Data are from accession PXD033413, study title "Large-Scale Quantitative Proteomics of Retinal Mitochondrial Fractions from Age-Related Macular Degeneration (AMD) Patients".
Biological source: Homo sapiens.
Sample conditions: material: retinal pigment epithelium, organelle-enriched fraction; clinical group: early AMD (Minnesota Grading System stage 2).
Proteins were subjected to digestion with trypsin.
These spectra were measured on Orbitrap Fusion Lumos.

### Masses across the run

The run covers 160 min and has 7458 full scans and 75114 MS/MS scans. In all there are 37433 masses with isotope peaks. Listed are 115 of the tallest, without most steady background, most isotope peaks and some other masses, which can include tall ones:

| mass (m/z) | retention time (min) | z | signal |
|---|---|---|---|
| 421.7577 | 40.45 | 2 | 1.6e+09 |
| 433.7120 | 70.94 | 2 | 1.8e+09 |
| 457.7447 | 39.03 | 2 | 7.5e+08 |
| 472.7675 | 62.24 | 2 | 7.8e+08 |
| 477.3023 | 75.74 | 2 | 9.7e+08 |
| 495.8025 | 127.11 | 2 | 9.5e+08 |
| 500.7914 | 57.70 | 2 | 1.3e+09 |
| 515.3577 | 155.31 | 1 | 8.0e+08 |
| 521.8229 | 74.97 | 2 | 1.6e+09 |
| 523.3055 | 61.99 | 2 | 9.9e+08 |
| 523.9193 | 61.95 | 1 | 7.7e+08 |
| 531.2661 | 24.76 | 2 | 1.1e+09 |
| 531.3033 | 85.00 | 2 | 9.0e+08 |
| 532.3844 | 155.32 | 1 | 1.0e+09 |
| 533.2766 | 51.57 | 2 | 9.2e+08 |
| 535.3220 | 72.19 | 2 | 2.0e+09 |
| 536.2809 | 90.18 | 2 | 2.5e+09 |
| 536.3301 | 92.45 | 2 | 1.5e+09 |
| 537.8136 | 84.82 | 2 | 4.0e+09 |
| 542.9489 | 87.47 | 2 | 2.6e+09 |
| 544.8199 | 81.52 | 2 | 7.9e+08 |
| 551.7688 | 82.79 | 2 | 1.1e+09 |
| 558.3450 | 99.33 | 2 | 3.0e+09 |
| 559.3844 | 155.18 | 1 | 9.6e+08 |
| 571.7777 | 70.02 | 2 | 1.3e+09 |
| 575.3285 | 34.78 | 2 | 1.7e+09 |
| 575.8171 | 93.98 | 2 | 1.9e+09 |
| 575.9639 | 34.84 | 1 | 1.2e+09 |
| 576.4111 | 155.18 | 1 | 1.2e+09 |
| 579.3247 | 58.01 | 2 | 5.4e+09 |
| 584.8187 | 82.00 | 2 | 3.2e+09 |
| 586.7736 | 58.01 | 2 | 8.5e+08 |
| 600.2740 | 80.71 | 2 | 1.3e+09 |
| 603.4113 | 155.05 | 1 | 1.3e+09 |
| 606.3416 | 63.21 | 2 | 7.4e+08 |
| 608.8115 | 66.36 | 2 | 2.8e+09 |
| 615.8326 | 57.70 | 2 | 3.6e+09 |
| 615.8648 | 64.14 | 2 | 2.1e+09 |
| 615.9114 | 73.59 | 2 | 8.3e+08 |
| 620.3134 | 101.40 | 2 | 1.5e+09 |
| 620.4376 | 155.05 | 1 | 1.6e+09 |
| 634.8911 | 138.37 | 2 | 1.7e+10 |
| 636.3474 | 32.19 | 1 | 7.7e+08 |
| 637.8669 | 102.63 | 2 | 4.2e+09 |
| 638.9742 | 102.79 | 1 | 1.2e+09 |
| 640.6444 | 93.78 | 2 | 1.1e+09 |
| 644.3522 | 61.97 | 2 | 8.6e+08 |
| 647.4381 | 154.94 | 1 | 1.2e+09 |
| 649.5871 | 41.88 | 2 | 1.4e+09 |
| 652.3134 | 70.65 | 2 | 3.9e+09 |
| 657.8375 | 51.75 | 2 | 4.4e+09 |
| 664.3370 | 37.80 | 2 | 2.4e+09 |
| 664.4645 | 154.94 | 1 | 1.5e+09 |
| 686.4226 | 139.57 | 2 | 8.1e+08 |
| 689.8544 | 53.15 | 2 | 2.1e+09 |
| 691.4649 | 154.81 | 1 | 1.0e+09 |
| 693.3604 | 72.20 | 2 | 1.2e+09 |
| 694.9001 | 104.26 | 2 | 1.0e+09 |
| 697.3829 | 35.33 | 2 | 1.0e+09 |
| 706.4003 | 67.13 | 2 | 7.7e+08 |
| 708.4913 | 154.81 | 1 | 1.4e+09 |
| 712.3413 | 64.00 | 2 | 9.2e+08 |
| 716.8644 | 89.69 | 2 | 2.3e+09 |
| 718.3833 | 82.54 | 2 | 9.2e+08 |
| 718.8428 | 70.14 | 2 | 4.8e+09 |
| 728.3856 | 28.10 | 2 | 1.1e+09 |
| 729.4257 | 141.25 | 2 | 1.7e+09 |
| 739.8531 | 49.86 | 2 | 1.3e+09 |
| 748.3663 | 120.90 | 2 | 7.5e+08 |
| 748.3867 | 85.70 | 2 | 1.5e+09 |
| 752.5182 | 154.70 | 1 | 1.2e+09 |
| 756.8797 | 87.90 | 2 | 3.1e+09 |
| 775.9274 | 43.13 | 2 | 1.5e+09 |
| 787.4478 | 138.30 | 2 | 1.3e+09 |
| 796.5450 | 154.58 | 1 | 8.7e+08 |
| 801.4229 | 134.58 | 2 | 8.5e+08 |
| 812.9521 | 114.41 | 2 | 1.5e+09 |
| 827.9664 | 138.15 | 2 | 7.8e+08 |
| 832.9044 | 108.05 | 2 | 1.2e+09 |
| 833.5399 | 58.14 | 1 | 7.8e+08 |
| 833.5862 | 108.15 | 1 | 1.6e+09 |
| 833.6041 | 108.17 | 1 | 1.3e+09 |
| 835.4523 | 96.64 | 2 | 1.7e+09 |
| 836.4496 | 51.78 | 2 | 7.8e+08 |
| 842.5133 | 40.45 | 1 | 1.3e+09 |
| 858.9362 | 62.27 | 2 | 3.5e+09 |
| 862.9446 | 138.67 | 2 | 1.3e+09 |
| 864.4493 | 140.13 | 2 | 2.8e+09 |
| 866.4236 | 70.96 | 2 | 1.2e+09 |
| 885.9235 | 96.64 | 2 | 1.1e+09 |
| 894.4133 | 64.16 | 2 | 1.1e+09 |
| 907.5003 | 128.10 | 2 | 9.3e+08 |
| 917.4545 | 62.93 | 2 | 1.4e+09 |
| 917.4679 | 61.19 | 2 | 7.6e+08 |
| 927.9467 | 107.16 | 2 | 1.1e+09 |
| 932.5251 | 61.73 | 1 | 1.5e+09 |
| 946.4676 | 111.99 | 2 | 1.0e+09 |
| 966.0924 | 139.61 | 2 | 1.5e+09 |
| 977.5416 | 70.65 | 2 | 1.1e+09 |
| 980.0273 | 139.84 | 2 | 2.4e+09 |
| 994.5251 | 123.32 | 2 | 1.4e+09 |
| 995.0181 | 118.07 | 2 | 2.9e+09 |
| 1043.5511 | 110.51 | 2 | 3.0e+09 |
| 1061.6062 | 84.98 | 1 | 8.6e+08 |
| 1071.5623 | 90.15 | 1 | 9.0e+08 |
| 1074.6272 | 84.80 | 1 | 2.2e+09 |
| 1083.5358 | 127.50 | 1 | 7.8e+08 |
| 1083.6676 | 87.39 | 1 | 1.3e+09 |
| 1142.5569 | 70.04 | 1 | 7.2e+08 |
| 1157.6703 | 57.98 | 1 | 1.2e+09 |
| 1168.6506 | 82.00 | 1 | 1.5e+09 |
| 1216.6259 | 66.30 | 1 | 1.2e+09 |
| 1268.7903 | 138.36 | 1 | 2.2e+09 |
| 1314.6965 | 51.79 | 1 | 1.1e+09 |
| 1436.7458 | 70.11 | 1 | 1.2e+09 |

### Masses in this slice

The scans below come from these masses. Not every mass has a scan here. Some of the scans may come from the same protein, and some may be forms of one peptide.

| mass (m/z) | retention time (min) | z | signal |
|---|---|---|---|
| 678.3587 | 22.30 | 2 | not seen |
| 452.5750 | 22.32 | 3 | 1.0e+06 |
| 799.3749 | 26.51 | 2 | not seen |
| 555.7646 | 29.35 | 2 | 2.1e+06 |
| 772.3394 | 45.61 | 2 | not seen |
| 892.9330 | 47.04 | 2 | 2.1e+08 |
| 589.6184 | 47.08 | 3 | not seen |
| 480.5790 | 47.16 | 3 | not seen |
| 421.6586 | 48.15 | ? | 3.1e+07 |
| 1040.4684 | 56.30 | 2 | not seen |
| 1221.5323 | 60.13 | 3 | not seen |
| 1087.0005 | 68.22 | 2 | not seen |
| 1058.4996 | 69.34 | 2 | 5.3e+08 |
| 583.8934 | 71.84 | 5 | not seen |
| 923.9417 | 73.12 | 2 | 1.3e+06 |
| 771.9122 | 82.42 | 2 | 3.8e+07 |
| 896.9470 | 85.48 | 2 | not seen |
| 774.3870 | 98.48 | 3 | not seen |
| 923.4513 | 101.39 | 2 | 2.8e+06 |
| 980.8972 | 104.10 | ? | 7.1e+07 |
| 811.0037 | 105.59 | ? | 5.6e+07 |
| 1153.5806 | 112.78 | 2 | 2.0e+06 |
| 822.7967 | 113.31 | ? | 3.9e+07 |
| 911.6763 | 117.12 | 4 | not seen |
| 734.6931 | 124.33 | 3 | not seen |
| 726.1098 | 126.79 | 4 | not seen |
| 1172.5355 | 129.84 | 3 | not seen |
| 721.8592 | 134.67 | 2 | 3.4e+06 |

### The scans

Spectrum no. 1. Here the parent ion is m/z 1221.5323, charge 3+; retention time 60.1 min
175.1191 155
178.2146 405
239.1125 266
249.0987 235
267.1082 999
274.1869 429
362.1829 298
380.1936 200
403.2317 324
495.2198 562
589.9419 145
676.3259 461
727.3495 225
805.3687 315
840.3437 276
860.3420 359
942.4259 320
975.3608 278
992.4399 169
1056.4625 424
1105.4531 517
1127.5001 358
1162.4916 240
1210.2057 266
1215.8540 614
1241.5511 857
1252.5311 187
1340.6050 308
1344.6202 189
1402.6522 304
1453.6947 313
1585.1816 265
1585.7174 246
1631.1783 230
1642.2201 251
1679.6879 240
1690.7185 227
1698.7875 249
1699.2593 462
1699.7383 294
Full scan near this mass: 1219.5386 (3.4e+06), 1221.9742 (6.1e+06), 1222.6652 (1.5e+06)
What each peak is: 175.1191: y1 +R; 274.1869: y2 +V; 403.2317: y3 +E; 676.3259: y6 +ASD; 805.3687: y7 +E; 942.4259: y8 +H; 1056.4625: y9 +N; 1127.5001: y10 +A; 1241.5511: y11 +N; 1340.6050: y12 +V; 1453.6947: y13 +L; 727.3495: y13++; 992.4399: y18++; 1344.6202: y24++; 1642.2201: y29++; 267.1082: b2 +HE; 380.1936: b3 +I; 495.2198: b4 +D; 860.3420: b7 +SYD; 975.3608: b8 +D; 1679.6879: b14; 840.3437: b14++; 1105.4531: b19++; 249.0987: b2-H2O; 362.1829: b3-H2O; 239.1125: a2; 1215.8540: precursor-NH3+++
Interpretation: HEIDSYDDRFQSADETGQDLVNANHEASDEVR, 0.98
From: Spectrin alpha chain, erythrocytic 1 (SPTA1, P02549)

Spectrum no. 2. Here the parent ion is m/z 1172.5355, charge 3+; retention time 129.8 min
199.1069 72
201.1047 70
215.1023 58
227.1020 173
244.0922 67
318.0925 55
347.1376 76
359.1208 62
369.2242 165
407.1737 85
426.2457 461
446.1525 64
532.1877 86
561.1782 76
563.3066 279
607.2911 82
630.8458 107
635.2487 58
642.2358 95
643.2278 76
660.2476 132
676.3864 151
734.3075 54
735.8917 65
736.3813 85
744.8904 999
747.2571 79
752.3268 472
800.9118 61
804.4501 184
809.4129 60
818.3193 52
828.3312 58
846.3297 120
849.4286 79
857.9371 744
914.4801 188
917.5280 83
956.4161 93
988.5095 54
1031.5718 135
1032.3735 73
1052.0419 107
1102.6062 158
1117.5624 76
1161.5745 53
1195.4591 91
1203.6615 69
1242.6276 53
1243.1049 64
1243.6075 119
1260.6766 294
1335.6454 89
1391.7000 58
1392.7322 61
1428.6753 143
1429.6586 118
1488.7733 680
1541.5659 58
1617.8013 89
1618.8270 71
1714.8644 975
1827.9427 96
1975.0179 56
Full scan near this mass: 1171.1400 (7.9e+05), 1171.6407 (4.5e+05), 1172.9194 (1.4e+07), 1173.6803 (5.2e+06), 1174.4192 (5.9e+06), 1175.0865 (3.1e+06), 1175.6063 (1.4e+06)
What each peak is: 369.2242: y3 +PPR; 426.2457: y4 +G; 563.3066: y5 +H; 676.3864: y6 +L; 804.4501: y7 +Q; 917.5280: y8 +I; 1031.5718: y9 +N; 1102.6062: y10 +A; 1203.6615: y11 +T; 1260.6766: y12 +G; 630.8458: y12++; 1391.7000: y13 +M; 1488.7733: y14 +P; 744.8904: y14++; 1617.8013: y15 +E; 809.4129: y15++; 1714.8644: y16 +P; 857.9371: y16++; 1827.9427: y17 +L; 914.4801: y17++; 1975.0179: y18 +F; 1117.5624: y20++ +C(cam)V; 1242.6276: y22++ +YS; 1335.6454: y24++ +GE; 1428.6753: y25++ +W; 215.1023: b2 +VD; 532.1877: b5 +SDD; 660.2476: b6 +Q; 846.3297: b7 +W; 1032.3735: b9 +GE; 1195.4591: b10 +Y; 1541.5659: b13 +SC(cam)V; 735.8917: y14-H2O++; 736.3813: y14-NH3++; 849.4286: y16-NH3++; 642.2358: b6-H2O; 643.2278: b6-NH3; 199.1069: int PE-CO; 227.1020: int PE; 244.0922: int DQ; 318.0925: int DSD; 347.1376: int SC(cam)V; 359.1208: int DDQ; 407.1737: int C(cam)VF; 446.1525: int SDDQ
Interpretation: VDSDDQWGEYSC(cam)VFLPEPMGTANIQLHGPPR, 0.99
From: Basigin (BSG, P35613)

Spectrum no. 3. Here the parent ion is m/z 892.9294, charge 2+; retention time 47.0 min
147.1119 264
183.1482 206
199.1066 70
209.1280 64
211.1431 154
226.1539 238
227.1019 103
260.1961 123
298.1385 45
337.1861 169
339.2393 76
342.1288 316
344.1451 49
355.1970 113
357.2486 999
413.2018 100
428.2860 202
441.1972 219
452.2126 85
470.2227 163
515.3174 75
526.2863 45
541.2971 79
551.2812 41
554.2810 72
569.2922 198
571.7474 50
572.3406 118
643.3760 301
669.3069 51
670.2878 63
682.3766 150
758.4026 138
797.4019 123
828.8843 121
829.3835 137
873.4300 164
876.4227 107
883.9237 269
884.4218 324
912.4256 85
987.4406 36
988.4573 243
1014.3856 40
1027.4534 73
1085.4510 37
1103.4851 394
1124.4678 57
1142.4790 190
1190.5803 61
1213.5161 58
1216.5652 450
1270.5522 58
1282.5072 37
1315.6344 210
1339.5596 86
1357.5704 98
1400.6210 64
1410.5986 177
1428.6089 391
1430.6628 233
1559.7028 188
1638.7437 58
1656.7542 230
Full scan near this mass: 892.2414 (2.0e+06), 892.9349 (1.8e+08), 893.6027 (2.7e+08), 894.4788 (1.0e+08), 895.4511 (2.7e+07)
What each peak is: 147.1119: y1 +K; 260.1961: y2 +L; 357.2486: y3 +P; 428.2860: y4 +A; 515.3174: y5 +S; 572.3406: y6 +G; 643.3760: y7 +A; 758.4026: y8 +D; 873.4300: y9 +D; 988.4573: y10 +D; 1103.4851: y11 +D; 1216.5652: y12 +L; 1315.6344: y13 +V; 1430.6628: y14 +D; 1559.7028: y15 +E; 1656.7542: y16 +P; 828.8843: y16++; 226.1539: b2 +KP; 355.1970: b3 +E; 470.2227: b4 +D; 569.2922: b5 +V; 682.3766: b6 +L; 797.4019: b7 +D; 912.4256: b8 +D; 1027.4534: b9 +D; 1142.4790: b10 +D; 571.7474: b10++; 1213.5161: b11 +A; 1357.5704: b13 +GS; 1428.6089: b14 +A; 1638.7437: b16 +PL; 339.2393: y3-H2O; 209.1280: b2-NH3; 337.1861: b3-H2O; 452.2126: b4-H2O; 551.2812: b5-H2O; 1124.4678: b10-H2O; 1339.5596: b13-H2O; 670.2878: b13-H2O++; 1410.5986: b14-H2O; 541.2971: a5; 1400.6210: a14; 883.9237: precursor-H2O++; 884.4218: precursor-NH3++; 183.1482: int PL-CO; 199.1066: int PE-CO; 211.1431: int PL; 227.1019: int PE; 342.1288: int PED; 344.1451: int EDV; 441.1972: int PEDV; 554.2810: int PEDVL; 669.3069: int PEDVLD; 829.3835: y16++ iso1
Interpretation: KPEDVLDDDDAGSAPLK, 0.99
From: Basigin (BSG, P35613)

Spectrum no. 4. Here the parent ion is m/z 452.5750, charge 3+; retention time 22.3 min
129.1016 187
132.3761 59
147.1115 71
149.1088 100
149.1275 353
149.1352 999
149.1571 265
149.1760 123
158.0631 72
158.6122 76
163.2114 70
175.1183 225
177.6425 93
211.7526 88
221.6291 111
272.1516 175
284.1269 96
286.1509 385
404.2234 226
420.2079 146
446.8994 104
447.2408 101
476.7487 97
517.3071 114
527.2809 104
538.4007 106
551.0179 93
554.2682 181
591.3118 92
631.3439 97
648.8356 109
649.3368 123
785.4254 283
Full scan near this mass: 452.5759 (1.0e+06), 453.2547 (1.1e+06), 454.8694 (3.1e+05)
What each peak is: 175.1183: y1 +R; 404.2234: y3 +TQ; 517.3071: y4 +I; 631.3439: y5 +N; 785.4254: y7 +PG; 221.6291: b3++ +RRE; 286.1509: b4++ +E; 420.2079: b7++ +PGN; 476.7487: b8++ +I; 527.2809: b9++ +T; 591.3118: b10++ +Q; 554.2682: b4-NH3; 446.8994: precursor-NH3+++
Interpretation: RREEPGNITQR, 0.99
From: Spectrin alpha chain, erythrocytic 1 (SPTA1, P02549)

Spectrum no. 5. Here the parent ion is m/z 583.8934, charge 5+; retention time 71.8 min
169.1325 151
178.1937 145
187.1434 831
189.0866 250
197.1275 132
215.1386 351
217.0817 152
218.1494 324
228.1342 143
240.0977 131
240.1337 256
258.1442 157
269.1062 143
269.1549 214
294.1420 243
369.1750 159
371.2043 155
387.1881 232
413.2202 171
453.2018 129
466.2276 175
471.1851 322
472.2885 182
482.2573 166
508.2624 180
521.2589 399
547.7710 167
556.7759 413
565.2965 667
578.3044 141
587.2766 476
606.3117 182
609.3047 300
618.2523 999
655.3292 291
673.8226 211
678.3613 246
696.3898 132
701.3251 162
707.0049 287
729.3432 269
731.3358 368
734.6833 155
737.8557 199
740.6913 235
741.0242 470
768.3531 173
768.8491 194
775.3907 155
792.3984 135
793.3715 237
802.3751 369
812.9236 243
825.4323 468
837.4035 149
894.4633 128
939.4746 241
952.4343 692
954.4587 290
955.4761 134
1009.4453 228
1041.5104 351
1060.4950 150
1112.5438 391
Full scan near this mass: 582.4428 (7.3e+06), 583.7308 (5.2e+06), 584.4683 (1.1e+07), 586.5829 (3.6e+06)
What each peak is: 371.2043: y3 +SHK; 508.2624: y4 +H; 655.3292: y5 +F; 825.4323: y7 +GL; 413.2202: y7++; 1041.5104: y9 +SE; 521.2589: y9++; 1112.5438: y10 +A; 556.7759: y10++; 606.3117: y11++ +V; 812.9236: y15++; 894.4633: y16++ +Y; 707.0049: y19+++ +SED; 740.6913: y20+++ +T; 258.1442: b2 +EK; 387.1881: b3 +E; 696.3898: b6 +PVL; 547.7710: y10-H2O++; 240.1337: b2-H2O; 369.1750: b3-H2O; 466.2276: b4-H2O; 565.2965: b5-H2O; 741.0242: y20+++ iso1
Interpretation: EKEPVLTSEDYGKDLVASEGLFHSHK, 0.99
From: Spectrin alpha chain, erythrocytic 1 (SPTA1, P02549)

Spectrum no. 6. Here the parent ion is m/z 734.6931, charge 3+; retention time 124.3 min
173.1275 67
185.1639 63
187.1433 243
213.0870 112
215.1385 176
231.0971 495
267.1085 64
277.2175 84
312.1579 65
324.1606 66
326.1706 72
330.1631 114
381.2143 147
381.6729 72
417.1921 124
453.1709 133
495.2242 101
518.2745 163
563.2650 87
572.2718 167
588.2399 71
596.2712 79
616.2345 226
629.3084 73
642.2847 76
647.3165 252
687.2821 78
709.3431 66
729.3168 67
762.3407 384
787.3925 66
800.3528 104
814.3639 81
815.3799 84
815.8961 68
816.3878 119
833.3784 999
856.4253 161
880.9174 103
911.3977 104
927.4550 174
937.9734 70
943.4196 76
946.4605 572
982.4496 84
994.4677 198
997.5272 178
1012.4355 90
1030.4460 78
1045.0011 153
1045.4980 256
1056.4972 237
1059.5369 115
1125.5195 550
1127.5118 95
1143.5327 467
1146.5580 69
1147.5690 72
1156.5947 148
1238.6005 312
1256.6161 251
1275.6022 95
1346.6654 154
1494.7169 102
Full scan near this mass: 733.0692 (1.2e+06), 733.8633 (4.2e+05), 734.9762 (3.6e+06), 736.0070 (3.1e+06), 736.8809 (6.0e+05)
What each peak is: 381.2143: y3 +YAK; 518.2745: y4 +H; 647.3165: y5 +E; 324.1606: y5++; 762.3407: y6 +D; 381.6729: y6++; 833.3784: y7 +A; 417.1921: y7++; 946.4605: y8 +I; 1059.5369: y9 +L; 1146.5580: y10 +S; 1275.6022: y11 +E; 1346.6654: y12 +A; 815.8961: y14++ +HF; 994.4677: y17++ +DLE; 1045.0011: y18++ +T; 215.1385: b2 +IT; 330.1631: b3 +D; 709.3431: b6 +LEH; 856.4253: b7 +F; 927.4550: b8 +A; 1056.4972: b9 +E; 1143.5327: b10 +S; 572.2718: b10++; 1256.6161: b11 +L; 629.3084: y5-H2O; 815.3799: y7-H2O; 312.1579: b3-H2O; 1125.5195: b10-H2O; 563.2650: b10-H2O++; 1238.6005: b11-H2O; 187.1433: a2; 267.1085: int EH; 453.1709: int ADEH; 1045.4980: y18++ iso1; 1147.5690: y10 iso1
Interpretation: ITDLEHFAESLIADEHYAK, 0.99
From: Spectrin alpha chain, erythrocytic 1 (SPTA1, P02549)

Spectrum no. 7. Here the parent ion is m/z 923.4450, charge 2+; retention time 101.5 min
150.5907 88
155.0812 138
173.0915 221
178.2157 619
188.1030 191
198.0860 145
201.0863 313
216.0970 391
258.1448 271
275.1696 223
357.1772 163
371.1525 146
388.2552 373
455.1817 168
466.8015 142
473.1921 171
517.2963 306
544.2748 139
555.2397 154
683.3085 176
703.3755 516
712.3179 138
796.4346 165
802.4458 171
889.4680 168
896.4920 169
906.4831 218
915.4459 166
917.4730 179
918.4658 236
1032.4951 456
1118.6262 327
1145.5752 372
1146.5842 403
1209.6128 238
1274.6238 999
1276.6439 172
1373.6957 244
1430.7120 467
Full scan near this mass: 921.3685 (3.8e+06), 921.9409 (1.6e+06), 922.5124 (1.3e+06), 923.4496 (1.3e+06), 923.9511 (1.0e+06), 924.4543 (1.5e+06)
What each peak is: 275.1696: y2 +QK; 388.2552: y3 +L; 517.2963: y4 +E; 703.3755: y5 +W; 802.4458: y6 +V; 917.4730: y7 +D; 1032.4951: y8 +D; 1145.5752: y9 +L; 1274.6238: y10 +E; 1373.6957: y11 +V; 1430.7120: y12 +G; 201.0863: b2 +AE; 473.1921: b5 +NTG; 258.1448: y2-NH3; 455.1817: b5-H2O; 555.2397: b6-NH3; 173.0915: a2; 188.1030: int NT-CO; 198.0860: int NT-H2O; 216.0970: int NT; 1146.5842: y9 iso1
Interpretation: AENTGVELDDVWELQK, 0.99
From: Spectrin alpha chain, erythrocytic 1 (SPTA1, P02549)

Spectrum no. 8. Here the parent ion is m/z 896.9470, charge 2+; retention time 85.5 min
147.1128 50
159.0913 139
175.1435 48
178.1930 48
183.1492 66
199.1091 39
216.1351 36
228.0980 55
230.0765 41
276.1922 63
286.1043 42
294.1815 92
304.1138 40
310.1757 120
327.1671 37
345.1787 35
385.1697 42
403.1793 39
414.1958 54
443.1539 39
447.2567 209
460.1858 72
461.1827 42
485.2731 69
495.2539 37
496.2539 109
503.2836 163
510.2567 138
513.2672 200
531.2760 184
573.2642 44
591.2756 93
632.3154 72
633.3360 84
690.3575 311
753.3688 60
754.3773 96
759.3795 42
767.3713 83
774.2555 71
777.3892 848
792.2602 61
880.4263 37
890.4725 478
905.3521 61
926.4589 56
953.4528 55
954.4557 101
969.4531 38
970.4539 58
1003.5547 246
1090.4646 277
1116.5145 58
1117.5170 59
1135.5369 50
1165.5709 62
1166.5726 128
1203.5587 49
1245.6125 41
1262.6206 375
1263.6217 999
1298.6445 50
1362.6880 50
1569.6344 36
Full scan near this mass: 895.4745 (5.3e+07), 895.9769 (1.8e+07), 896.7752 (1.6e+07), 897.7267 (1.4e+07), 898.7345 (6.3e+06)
What each peak is: 147.1128: y1 +K; 310.1757: y2 +Y; 496.2539: y3 +W; 753.3688: y5 +WA; 969.4531: y7 +TD; 1165.5709: y9 +PV; 1262.6206: y10 +P; 216.1351: b2 +KS; 345.1787: b3 +E; 531.2760: b5 +SV; 1245.6125: y10-NH3; 199.1091: b2-NH3; 327.1671: b3-H2O; 414.1958: b4-H2O; 513.2672: b5-H2O; 503.2836: a5; 286.1043: int SES-H2O; 294.1815: int VPP; 304.1138: int SES; 403.1793: int SESV; 510.2567: int PPVTD; 159.0913: imm W
Interpretation: KSESVPPVTDWAWYK, 0.99
From: Basigin (BSG, P35613)

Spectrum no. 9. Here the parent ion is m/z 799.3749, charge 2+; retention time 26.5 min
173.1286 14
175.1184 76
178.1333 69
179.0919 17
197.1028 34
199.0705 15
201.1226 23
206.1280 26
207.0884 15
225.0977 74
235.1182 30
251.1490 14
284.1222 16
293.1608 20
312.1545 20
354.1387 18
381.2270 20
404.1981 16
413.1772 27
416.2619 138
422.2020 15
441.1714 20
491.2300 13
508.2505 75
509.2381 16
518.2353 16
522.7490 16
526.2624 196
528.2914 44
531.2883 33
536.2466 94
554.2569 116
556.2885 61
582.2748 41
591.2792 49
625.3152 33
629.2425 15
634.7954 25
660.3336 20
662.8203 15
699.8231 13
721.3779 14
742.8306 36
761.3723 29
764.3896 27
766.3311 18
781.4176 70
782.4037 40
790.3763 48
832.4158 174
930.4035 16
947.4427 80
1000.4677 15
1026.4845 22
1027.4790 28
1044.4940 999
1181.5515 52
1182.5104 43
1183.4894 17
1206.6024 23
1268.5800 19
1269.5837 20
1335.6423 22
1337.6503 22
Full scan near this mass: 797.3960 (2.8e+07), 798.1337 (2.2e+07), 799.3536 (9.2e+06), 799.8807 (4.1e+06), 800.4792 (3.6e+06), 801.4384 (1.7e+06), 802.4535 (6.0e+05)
What each peak is: 175.1184: y1 +R; 416.2619: y3 +LQ; 531.2883: y4 +D; 660.3336: y5 +E; 761.3723: y6 +T; 832.4158: y7 +A; 947.4427: y8 +D; 1044.4940: y9 +P; 522.7490: y9++; 1181.5515: y10 +H; 591.2792: y10++; 1268.5800: y11 +S; 634.7954: y11++; 742.8306: y13++ +SE; 201.1226: b2 +LS; 554.2569: b5 +ESH; 766.3311: b7 +PD; 930.4035: y8-NH3; 1026.4845: y9-H2O; 1027.4790: y9-NH3; 582.2748: y10-H2O++; 312.1545: b3-H2O; 536.2466: b5-H2O; 173.1286: a2; 526.2624: a5; 790.3763: precursor-H2O++; 197.1028: int SH-CO; 207.0884: int SH-H2O; 225.0977: int SH; 235.1182: int HP; 284.1222: int PDA; 354.1387: int ESH; 441.1714: int SESH; 629.2425: int PDATED; 1269.5837: y11 iso1
Interpretation: LSESHPDATEDLQR, 0.99
From: Spectrin alpha chain, erythrocytic 1 (SPTA1, P02549)

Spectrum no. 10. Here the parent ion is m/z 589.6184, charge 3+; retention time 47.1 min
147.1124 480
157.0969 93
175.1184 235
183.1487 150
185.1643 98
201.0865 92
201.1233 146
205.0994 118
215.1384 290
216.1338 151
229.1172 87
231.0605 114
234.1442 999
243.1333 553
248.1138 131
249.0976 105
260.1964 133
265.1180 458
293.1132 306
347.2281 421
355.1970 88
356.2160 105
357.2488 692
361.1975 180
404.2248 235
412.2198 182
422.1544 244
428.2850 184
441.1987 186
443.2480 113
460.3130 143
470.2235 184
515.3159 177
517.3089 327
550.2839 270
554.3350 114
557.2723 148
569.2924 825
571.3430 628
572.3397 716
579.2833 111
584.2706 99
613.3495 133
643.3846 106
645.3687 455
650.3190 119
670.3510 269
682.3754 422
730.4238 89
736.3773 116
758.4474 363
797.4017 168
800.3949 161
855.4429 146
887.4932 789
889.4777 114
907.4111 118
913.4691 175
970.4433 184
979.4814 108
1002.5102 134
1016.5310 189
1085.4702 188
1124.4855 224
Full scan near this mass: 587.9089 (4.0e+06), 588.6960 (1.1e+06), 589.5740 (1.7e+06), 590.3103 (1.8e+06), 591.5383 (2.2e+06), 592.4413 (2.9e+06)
What each peak is: 147.1124: y1 +K; 260.1964: y2 +L; 357.2488: y3 +P; 428.2850: y4 +A; 515.3159: y5 +S; 572.3397: y6 +G; 970.4433: y10; 1085.4702: y11 +D; 355.1970: b3 +KPE; 470.2235: b4 +D; 569.2924: b5 +V; 682.3754: b6 +L; 797.4017: b7 +D; 441.1987: int PEDV
Interpretation: KPEDVLDDD(-h2o)DAGSAPLK, 0.30 / KPEDVLDDDD(-h2o)AGSAPLK, 0.30 / KPEDVLDD(-h2o)DDAGSAPLK, 0.30
From: Basigin (BSG, P35613)

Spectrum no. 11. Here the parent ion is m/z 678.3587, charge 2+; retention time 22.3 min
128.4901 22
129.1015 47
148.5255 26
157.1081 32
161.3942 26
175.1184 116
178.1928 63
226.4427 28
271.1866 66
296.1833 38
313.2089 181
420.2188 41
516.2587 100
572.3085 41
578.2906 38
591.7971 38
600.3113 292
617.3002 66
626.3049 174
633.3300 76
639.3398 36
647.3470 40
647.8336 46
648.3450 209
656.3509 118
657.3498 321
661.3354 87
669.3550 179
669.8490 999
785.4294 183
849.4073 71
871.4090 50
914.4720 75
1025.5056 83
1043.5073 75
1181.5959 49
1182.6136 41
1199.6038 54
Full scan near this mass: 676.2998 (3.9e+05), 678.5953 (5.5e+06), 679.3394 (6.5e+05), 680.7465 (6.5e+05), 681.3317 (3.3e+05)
What each peak is: 175.1184: y1 +R; 785.4294: y7; 914.4720: y8 +E; 1043.5073: y9 +E; 1199.6038: y10 +R; 600.3113: y10++; 313.2089: b2 +RR; 1181.5959: b10; 157.1081: y1-H2O; 1025.5056: y9-H2O; 591.7971: y10-NH3++; 296.1833: b2-NH3; 669.3550: precursor-H2O++; 669.8490: precursor-NH3++
Interpretation: RREEPGNITQR, 0.99
From: Spectrin alpha chain, erythrocytic 1 (SPTA1, P02549)

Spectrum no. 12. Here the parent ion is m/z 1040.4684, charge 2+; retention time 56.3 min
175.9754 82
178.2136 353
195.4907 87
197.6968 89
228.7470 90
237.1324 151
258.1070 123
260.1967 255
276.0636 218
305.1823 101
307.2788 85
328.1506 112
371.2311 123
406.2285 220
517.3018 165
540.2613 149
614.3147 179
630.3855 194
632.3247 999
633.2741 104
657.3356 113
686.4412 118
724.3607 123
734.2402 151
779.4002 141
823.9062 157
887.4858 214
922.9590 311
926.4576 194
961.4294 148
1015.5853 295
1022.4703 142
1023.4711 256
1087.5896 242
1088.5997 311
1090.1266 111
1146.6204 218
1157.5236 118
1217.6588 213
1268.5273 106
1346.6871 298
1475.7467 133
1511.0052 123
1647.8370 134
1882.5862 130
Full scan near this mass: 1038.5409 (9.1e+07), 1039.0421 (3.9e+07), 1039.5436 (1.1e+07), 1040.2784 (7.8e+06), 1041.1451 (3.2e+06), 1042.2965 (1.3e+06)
What each peak is: 260.1967: y2 +LK; 517.3018: y4 +EQ; 630.3855: y5 +L; 887.4858: y7 +EQ; 1015.5853: y8 +K; 1146.6204: y9 +M; 1217.6588: y10 +A; 1346.6871: y11 +E; 1475.7467: y12 +E; 823.9062: y14++ +GN; 961.4294: y16++ +C(cam)D; 734.2402: b7; 371.2311: y3-NH3
Interpretation: SAC(cam)DGNEEAMKEQLEQLK, 0.99
From: Spectrin alpha chain, erythrocytic 1 (SPTA1, P02549)

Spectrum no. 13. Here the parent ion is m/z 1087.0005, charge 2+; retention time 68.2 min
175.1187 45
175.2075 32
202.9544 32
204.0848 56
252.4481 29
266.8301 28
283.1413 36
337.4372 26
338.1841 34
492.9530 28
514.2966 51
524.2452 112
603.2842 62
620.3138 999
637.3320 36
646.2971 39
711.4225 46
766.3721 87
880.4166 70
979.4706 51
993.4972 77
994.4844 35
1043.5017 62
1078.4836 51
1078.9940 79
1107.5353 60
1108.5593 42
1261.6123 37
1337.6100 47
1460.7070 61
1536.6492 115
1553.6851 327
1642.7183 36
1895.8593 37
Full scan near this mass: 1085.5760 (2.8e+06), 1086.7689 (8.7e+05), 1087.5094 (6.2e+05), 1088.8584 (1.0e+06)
What each peak is: 175.1187: y1 +R; 338.1841: y2 +Y; 620.3138: y5 +PGQ; 524.2452: b4; 637.3320: b5 +I; 766.3721: b6 +E; 880.4166: b7 +N; 993.4972: b8 +L; 1107.5353: b9 +N; 1553.6851: b13; 603.2842: y5-NH3; 1078.4836: precursor-NH3++; 283.1413: int PGQ; 1078.9940: precursor-NH3++ iso1
Interpretation: SELH(cam)IENLNMEADPGQYR, 0.70
From: Basigin (BSG, P35613), if the peptide is right

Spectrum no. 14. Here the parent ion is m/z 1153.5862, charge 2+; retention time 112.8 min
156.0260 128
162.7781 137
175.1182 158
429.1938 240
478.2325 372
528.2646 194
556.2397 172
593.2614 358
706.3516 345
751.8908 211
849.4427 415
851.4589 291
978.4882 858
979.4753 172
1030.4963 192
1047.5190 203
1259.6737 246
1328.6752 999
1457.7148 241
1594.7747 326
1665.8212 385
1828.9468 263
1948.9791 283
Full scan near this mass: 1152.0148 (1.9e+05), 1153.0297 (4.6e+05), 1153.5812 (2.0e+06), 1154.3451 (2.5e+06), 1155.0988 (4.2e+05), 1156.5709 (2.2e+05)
What each peak is: 478.2325: y4; 593.2614: y5 +D; 706.3516: y6 +L; 1047.5190: y9 +QNV; 1328.6752: y12 +PAI; 1457.7148: y13 +E; 1594.7747: y14 +H; 1665.8212: y15 +A; 429.1938: b4; 849.4427: b8; 978.4882: b9 +E; 1259.6737: b12 +PAI; 1828.9468: b17; 1030.4963: y9-NH3
Interpretation: LEGELVAHEPAIQNVLDMAEK, 0.90
From: Spectrin alpha chain, erythrocytic 1 (SPTA1, P02549)

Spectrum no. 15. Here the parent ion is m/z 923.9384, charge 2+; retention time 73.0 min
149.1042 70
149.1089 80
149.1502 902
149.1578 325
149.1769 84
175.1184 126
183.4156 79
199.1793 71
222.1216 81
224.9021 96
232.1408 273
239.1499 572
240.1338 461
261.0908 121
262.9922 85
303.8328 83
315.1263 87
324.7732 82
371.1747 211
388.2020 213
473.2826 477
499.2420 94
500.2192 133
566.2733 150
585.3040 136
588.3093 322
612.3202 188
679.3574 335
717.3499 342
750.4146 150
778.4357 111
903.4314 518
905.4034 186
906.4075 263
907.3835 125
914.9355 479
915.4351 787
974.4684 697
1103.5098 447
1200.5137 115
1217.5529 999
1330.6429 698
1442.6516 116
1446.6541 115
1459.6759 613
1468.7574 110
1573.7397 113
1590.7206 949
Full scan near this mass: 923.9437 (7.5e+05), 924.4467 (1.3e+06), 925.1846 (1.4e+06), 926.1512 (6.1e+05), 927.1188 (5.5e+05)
What each peak is: 175.1184: y1 +R; 232.1408: y2 +G; 473.2826: y4 +LQ; 588.3093: y5 +D; 717.3499: y6 +E; 903.4314: y7 +W; 974.4684: y8 +A; 1103.5098: y9 +E; 1217.5529: y10 +N; 1330.6429: y11 +L; 1459.6759: y12 +E; 1590.7206: y13 +M; 388.2020: b3 +QKM; 1442.6516: y12-NH3; 239.1499: b2-H2O; 240.1338: b2-NH3; 371.1747: b3-NH3; 500.2192: b4-NH3; 612.3202: b5-H2O; 914.9355: precursor-H2O++; 915.4351: precursor-NH3++; 261.0908: int ME
Interpretation: QKMELNEAWEDLQGR, 0.99
From: Spectrin alpha chain, erythrocytic 1 (SPTA1, P02549)

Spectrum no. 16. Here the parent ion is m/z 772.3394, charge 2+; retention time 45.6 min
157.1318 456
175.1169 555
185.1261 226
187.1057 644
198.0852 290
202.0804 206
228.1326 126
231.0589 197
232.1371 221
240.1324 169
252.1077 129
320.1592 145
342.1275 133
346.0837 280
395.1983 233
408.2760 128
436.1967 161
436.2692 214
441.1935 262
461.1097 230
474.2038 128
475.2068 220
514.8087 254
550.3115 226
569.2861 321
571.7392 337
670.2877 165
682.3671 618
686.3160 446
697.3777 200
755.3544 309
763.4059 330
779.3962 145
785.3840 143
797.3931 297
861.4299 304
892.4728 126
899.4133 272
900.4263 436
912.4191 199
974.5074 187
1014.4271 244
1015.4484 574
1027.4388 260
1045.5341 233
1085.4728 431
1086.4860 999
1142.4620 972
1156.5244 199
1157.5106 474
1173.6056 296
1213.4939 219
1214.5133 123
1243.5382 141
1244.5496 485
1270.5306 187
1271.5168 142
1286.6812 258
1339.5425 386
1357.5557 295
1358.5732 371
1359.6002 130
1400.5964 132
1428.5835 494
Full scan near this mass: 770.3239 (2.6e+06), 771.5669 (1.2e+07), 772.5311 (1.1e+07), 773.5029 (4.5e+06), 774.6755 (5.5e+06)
Relative to scan 3, this peptide measures about 241.18 Da lighter. Recurring here: that scan's b6, b7, b8, b9, b10, b10++, b13 and b14. Moved by the same mass: scan 3's y4 to 187.1057 (y2 here).
What each peak is: 187.1057: y2 +AP; 569.2861: b5; 682.3671: b6 +L; 797.3931: b7 +D; 912.4191: b8 +D; 1027.4388: b9 +D; 1142.4620: b10 +D; 571.7392: b10++; 1270.5306: b12 +AG; 1357.5557: b13 +S; 1428.5835: b14 +A; 1339.5425: b13-H2O; 1400.5964: a14; 342.1275: int PED; 346.0837: int DDD; 441.1935: int PEDV; 461.1097: int DDDD
Interpretation: KPEDVLDDDDAGSAP, 0.99
From: Basigin (BSG, P35613)

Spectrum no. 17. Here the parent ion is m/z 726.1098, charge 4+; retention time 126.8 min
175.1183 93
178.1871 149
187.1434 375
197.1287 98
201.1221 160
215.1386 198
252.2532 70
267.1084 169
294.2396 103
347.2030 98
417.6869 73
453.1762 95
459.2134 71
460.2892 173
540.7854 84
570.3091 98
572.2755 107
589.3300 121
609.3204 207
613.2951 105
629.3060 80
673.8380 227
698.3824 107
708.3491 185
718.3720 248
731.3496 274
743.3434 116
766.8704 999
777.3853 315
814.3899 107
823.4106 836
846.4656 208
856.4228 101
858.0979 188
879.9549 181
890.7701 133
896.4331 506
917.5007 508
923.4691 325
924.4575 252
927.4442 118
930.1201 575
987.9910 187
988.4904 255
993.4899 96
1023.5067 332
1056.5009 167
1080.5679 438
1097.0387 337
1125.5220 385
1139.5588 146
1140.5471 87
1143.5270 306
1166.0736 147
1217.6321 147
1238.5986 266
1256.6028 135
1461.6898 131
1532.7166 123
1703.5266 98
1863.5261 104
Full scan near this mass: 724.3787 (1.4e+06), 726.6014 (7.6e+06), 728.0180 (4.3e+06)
Against scan 6, the neutral mass is about 699.35 Da heavier. The peaks in common include that scan's b2, b7, b8, b9, b10, b10++ and b11. Shifted by that mass, divided by the ion's charge: that scan's y3 to 1080.5679 (y9 here), y4 to 1217.6321 (y10 here), y5++ to 673.8380 (y11++ here), y6 to 1461.6898 (y12 here), y6++ to 731.3496 (y12++ here).
What each peak is: 175.1183: y1 +R; 347.2030: y3 +AT; 460.2892: y4 +I; 589.3300: y5 +E; 718.3720: y6 +E; 846.4656: y7 +K; 917.5007: y8 +A; 1080.5679: y9 +Y; 540.7854: y9++; 1217.6321: y10 +H; 609.3204: y10++; 673.8380: y11++ +E; 1461.6898: y12 +D; 731.3496: y12++; 1532.7166: y13 +A; 766.8704: y13++; 823.4106: y14++ +I; 879.9549: y15++ +L; 923.4691: y16++ +S; 987.9910: y17++ +E; 1023.5067: y18++ +A; 1097.0387: y19++ +F; 777.3853: y20+++ +H; 858.0979: y22+++ +LE; 896.4331: y23+++ +D; 930.1201: y24+++ +T; 215.1386: b2 +IT; 856.4228: b7; 927.4442: b8 +A; 1056.5009: b9 +E; 1143.5270: b10 +S; 572.2755: b10++; 1256.6028: b11 +L; 197.1287: b2-H2O; 1125.5220: b10-H2O; 1238.5986: b11-H2O; 187.1434: a2; 201.1221: int SL; 267.1084: int EH; 988.4904: y17++ iso1
Interpretation: ITDLEHFAESLIADEHYAKEEIATR, 0.99
From: Spectrin alpha chain, erythrocytic 1 (SPTA1, P02549)

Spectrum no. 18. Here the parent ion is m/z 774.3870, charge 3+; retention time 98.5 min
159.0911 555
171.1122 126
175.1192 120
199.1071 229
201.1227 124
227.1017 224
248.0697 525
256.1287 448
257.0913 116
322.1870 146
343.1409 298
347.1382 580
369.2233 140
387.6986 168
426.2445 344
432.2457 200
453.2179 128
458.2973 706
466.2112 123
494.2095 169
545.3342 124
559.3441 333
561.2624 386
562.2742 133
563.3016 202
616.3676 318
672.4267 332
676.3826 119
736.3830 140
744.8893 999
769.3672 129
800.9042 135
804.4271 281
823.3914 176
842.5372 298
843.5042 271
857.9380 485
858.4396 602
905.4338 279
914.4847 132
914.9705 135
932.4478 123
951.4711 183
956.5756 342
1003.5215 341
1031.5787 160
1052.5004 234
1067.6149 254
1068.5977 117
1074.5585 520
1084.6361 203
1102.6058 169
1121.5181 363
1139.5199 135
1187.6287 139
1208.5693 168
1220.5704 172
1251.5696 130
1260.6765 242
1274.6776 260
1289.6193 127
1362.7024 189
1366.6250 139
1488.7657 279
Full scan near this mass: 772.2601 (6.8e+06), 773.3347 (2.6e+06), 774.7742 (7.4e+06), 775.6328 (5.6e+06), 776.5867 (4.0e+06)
Compared with scan 2, the neutral mass is about 1194.45 Da lighter. Recurring here: scan 2's y6, y9, y10, y12, y14, y14++, y16++ and y17++.
What each peak is: 175.1192: y1 +R; 369.2233: y3 +PP; 426.2445: y4 +G; 563.3016: y5 +H; 676.3826: y6 +L; 1031.5787: y9 +NIQ; 1102.6058: y10 +A; 1260.6765: y12 +GT; 1488.7657: y14 +PM; 744.8893: y14++; 857.9380: y16++ +PE; 914.4847: y17++ +L; 248.0697: b2 +SC(cam); 347.1382: b3 +V; 494.2095: b4 +F; 736.3830: y14-NH3++; 800.9042: y15-NH3++; 466.2112: a4; 858.4396: y16++ iso1
Interpretation: SC(cam)VFLPEPMGTANIQLHGPPR, 0.99
From: Basigin (BSG, P35613)

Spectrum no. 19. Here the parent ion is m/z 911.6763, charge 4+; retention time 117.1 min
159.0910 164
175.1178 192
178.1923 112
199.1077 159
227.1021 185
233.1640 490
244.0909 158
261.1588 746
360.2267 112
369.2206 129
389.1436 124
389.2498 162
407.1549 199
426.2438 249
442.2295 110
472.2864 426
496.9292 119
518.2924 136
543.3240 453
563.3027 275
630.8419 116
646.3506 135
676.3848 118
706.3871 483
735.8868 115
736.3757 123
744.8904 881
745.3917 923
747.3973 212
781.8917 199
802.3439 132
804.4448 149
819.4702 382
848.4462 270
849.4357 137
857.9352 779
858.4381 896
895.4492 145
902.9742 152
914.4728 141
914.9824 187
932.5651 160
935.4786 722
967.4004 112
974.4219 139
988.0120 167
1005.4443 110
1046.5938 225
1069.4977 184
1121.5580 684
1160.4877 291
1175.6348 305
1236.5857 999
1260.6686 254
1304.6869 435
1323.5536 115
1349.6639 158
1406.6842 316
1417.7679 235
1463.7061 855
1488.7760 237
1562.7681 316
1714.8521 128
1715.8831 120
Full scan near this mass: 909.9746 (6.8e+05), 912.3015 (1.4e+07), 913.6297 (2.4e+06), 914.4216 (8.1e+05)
Against scan 2, the neutral mass is about 128.09 Da heavier. The peaks in common include scan 2's y7, y12, y12++, y14, y14++, y16, y16++ and y17++. Shifted by that mass: scan 2's b7 to 974.4219 (b8 here), b9 to 1160.4877 (b10 here), b10 to 1323.5536 (b11 here).
What each peak is: 175.1178: y1 +R; 369.2206: y3 +PP; 426.2438: y4 +G; 563.3027: y5 +H; 676.3848: y6 +L; 804.4448: y7 +Q; 1260.6686: y12; 630.8419: y12++; 1488.7760: y14 +PM; 744.8904: y14++; 496.9292: y14+++; 1714.8521: y16 +PE; 857.9352: y16++; 914.4728: y17++ +L; 988.0120: y18++ +F; 974.4219: b8; 1160.4877: b10 +GE; 1323.5536: b11 +Y; 735.8868: y14-H2O++; 736.3757: y14-NH3++; 849.4357: y16-NH3++; 1005.4443: b17-NH3++; 360.2267: int VFL; 159.0910: imm W; 745.3917: y14++ iso1; 858.4381: y16++ iso1; 914.9824: y17++ iso1
Interpretation: KVDSDDQWGEYSC(cam)VFLPEPMGTANIQLHGPPR, 0.90
From: Basigin (BSG, P35613)

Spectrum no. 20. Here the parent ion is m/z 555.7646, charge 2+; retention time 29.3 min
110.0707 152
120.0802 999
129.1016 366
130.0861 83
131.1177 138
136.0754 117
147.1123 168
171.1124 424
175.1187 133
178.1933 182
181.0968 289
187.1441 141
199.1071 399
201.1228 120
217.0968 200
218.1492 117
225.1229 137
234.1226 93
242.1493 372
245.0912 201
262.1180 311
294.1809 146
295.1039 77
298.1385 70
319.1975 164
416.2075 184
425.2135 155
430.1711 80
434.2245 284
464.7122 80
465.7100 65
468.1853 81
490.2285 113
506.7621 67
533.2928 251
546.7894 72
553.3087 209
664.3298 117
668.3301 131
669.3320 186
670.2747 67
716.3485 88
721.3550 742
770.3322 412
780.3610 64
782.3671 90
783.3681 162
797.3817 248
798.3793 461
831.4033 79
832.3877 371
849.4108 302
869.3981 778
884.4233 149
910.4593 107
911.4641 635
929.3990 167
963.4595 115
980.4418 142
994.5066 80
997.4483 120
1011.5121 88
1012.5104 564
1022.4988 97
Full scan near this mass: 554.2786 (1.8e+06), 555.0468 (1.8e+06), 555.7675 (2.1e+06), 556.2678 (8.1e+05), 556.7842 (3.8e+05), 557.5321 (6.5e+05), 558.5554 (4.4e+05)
What each peak is: 147.1123: y1 +K; 218.1492: y2 +A; 319.1975: y3 +T; 434.2245: y4 +D; 533.2928: y5 +V; 664.3298: y6 +M; 721.3550: y7 +G; 849.4108: y8 +Q; 425.2135: y8++; 963.4595: y9 +N; 262.1180: b2 +FN; 129.1016: y1-H2O; 130.0861: y1-NH3; 201.1228: y2-NH3; 416.2075: y4-H2O; 831.4033: y8-H2O; 832.3877: y8-NH3; 245.0912: b2-NH3; 430.1711: b4-NH3; 234.1226: a2; 120.0802: imm F
Interpretation: FNQGMVDTAK, 0.99
From: Protein disulfide isomerase CRELD2 (CRELD2, Q6UXH1)

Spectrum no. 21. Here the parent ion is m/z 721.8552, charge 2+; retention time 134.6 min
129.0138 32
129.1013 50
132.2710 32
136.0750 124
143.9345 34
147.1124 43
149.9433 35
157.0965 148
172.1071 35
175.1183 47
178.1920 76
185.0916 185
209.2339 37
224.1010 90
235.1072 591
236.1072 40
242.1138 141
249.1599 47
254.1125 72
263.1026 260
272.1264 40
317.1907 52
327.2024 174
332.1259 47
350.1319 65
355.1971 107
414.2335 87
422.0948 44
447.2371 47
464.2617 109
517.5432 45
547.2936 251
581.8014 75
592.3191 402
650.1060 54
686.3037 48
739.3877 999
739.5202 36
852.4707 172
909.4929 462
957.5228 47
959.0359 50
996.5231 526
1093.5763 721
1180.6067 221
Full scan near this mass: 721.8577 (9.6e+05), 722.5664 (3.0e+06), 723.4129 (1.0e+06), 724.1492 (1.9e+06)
What each peak is: 317.1907: y2 +QR(me); 464.2617: y3 +F; 592.3191: y5 +GA; 739.3877: y6 +F; 852.4707: y7 +I; 909.4929: y8 +G; 996.5231: y9 +S; 1093.5763: y10 +P; 547.2936: y10++; 1180.6067: y11 +S; 263.1026: b2 +DF; 350.1319: b3 +S; 172.1071: y1-NH3; 447.2371: y3-NH3; 581.8014: y11-H2O++; 332.1259: b3-H2O; 235.1072: a2; 157.0965: int SP-CO; 185.0916: int SP; 224.1010: int PSG-H2O; 242.1138: int PSG; 355.1971: int PSGI
Interpretation: DFSPSGIFGAFQR(me), 0.80
From: ATP synthase F(0) complex subunit f, mitochondrial (ATP5MF, P56134), if the peptide is right

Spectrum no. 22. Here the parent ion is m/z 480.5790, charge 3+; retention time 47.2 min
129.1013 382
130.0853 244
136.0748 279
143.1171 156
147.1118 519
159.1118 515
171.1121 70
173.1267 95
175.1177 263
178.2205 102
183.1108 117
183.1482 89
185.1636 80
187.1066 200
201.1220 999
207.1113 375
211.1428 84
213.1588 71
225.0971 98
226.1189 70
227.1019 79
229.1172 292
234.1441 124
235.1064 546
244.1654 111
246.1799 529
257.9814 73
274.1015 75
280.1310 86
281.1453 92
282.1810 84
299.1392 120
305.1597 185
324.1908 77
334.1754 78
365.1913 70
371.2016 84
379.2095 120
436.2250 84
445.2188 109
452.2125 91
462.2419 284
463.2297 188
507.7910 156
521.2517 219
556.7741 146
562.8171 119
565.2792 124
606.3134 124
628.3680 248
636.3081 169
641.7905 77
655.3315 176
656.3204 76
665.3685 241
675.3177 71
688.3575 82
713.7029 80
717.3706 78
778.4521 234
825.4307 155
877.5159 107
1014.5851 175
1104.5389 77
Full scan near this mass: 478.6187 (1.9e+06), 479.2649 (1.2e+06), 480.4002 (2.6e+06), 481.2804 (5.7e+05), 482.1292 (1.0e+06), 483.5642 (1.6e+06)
Against scan 5, the neutral mass is about 1475.72 Da lighter. The peaks in common include that scan's y3, y5, y7, y9++, y10++ and y11++.
What each peak is: 147.1118: y1 +K; 371.2016: y3 +SH; 655.3315: y5 +FH; 825.4307: y7 +GL; 521.2517: y9++ +SE; 556.7741: y10++ +A; 606.3134: y11++ +V; 229.1172: b2 +DL; 129.1013: y1-H2O; 130.0853: y1-NH3; 201.1220: a2; 274.1015: int SEG
Interpretation: DLVASEGLFHSHK, 0.99
From: Spectrin alpha chain, erythrocytic 1 (SPTA1, P02549)

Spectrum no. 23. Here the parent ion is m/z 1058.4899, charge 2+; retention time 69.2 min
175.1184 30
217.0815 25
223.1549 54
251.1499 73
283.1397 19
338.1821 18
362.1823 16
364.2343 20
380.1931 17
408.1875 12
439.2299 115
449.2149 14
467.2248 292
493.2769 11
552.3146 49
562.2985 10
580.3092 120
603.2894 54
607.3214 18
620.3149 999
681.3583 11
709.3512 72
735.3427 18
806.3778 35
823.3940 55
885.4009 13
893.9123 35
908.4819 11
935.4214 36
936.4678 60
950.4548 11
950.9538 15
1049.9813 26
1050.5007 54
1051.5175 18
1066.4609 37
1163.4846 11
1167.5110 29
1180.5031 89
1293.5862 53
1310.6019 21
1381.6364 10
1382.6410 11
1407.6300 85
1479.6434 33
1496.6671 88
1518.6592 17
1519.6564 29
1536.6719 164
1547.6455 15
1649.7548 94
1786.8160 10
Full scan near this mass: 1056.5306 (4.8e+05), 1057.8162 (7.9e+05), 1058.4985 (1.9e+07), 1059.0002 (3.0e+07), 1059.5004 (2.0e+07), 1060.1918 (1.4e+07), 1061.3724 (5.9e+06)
What each peak is: 175.1184: y1 +R; 338.1821: y2 +Y; 620.3149: y5 +PGQ; 735.3427: y6 +D; 806.3778: y7 +A; 935.4214: y8 +E; 1066.4609: y9 +M; 1180.5031: y10 +N; 1293.5862: y11 +L; 1407.6300: y12 +N; 1536.6719: y13 +E; 1649.7548: y14 +I; 1786.8160: y15 +H; 893.9123: y15++; 950.4548: y16++ +L; 217.0815: b2 +SE; 467.2248: b4 +LH; 580.3092: b5 +I; 709.3512: b6 +E; 823.3940: b7 +N; 1310.6019: b11; 1381.6364: b12 +A; 1496.6671: b13 +D; 603.2894: y5-NH3; 1163.4846: y10-NH3; 1518.6592: y13-H2O; 1519.6564: y13-NH3; 885.4009: y15-NH3++; 449.2149: b4-H2O; 562.2985: b5-H2O; 1479.6434: b13-NH3; 439.2299: a4; 552.3146: a5; 681.3583: a6; 1049.9813: precursor-NH3++; 223.1549: int LH-CO; 251.1499: int LH; 283.1397: int PGQ; 362.1823: int ELH-H2O; 364.2343: int LHI; 380.1931: int ELH; 493.2769: int ELHI; 950.9538: y16++ iso1; 1382.6410: b12 iso1
Interpretation: SELHIENLNMEADPGQYR, 0.99
From: Basigin (BSG, P35613)

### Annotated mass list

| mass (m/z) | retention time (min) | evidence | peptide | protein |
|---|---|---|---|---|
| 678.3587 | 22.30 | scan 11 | RREEPGNITQR | SPTA1 |
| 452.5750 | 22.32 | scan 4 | RREEPGNITQR | SPTA1 |
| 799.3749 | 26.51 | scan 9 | LSESHPDATEDLQR | SPTA1 |
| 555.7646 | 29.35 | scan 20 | FNQGMVDTAK | CRELD2 |
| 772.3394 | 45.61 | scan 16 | KPEDVLDDDDAGSAP | BSG |
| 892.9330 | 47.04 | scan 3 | KPEDVLDDDDAGSAPLK | BSG |
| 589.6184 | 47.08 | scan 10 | KPEDVLDDD(-h2o)DAGSAPLK (site uncertain) | BSG |
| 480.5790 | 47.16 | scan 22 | DLVASEGLFHSHK | SPTA1 |
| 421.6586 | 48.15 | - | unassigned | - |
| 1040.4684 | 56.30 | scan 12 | SAC(cam)DGNEEAMKEQLEQLK | SPTA1 |
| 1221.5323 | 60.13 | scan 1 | HEIDSYDDRFQSADETGQDLVNANHEASDEVR | SPTA1 |
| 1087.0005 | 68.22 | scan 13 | SELH(cam)IENLNMEADPGQYR (uncertain) | BSG, if the peptide is right |
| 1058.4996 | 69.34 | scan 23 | SELHIENLNMEADPGQYR | BSG |
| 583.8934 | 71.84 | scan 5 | EKEPVLTSEDYGKDLVASEGLFHSHK | SPTA1 |
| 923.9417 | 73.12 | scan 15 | QKMELNEAWEDLQGR | SPTA1 |
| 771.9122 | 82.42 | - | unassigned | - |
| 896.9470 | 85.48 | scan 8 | KSESVPPVTDWAWYK | BSG |
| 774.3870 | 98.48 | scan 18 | SC(cam)VFLPEPMGTANIQLHGPPR | BSG |
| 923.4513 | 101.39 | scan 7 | AENTGVELDDVWELQK | SPTA1 |
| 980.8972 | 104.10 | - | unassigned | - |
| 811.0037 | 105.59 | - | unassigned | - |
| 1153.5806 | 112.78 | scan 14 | LEGELVAHEPAIQNVLDMAEK | SPTA1 |
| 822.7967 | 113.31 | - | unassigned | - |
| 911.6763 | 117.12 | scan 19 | KVDSDDQWGEYSC(cam)VFLPEPMGTANIQLHGPPR | BSG |
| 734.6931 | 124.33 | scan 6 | ITDLEHFAESLIADEHYAK | SPTA1 |
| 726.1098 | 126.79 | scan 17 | ITDLEHFAESLIADEHYAKEEIATR | SPTA1 |
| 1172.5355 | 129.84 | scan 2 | VDSDDQWGEYSC(cam)VFLPEPMGTANIQLHGPPR | BSG |
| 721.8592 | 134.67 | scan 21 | DFSPSGIFGAFQR(me) (uncertain) | ATP5MF, if the peptide is right |

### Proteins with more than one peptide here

- Scans 1, 4, 5, 6, 7, 9, 11, 12, 14, 15, 17 and 22: 11 peptides of Spectrin alpha chain, erythrocytic 1 (SPTA1, P02549). These scans cover residues 282-307, 417-448, 1046-1056, 1103-1118, 1249-1277, 1450-1474, 1569-1586 and 1758-1778 of its 2419 residues.
- Scans 2, 3, 8, 10, 16, 18, 19 and 23: 7 peptides of Basigin (BSG, P35613). These scans cover residues 191-222, 243-257, 283-300 and 350-366 of its 385 residues. Scan 13 may belong here too.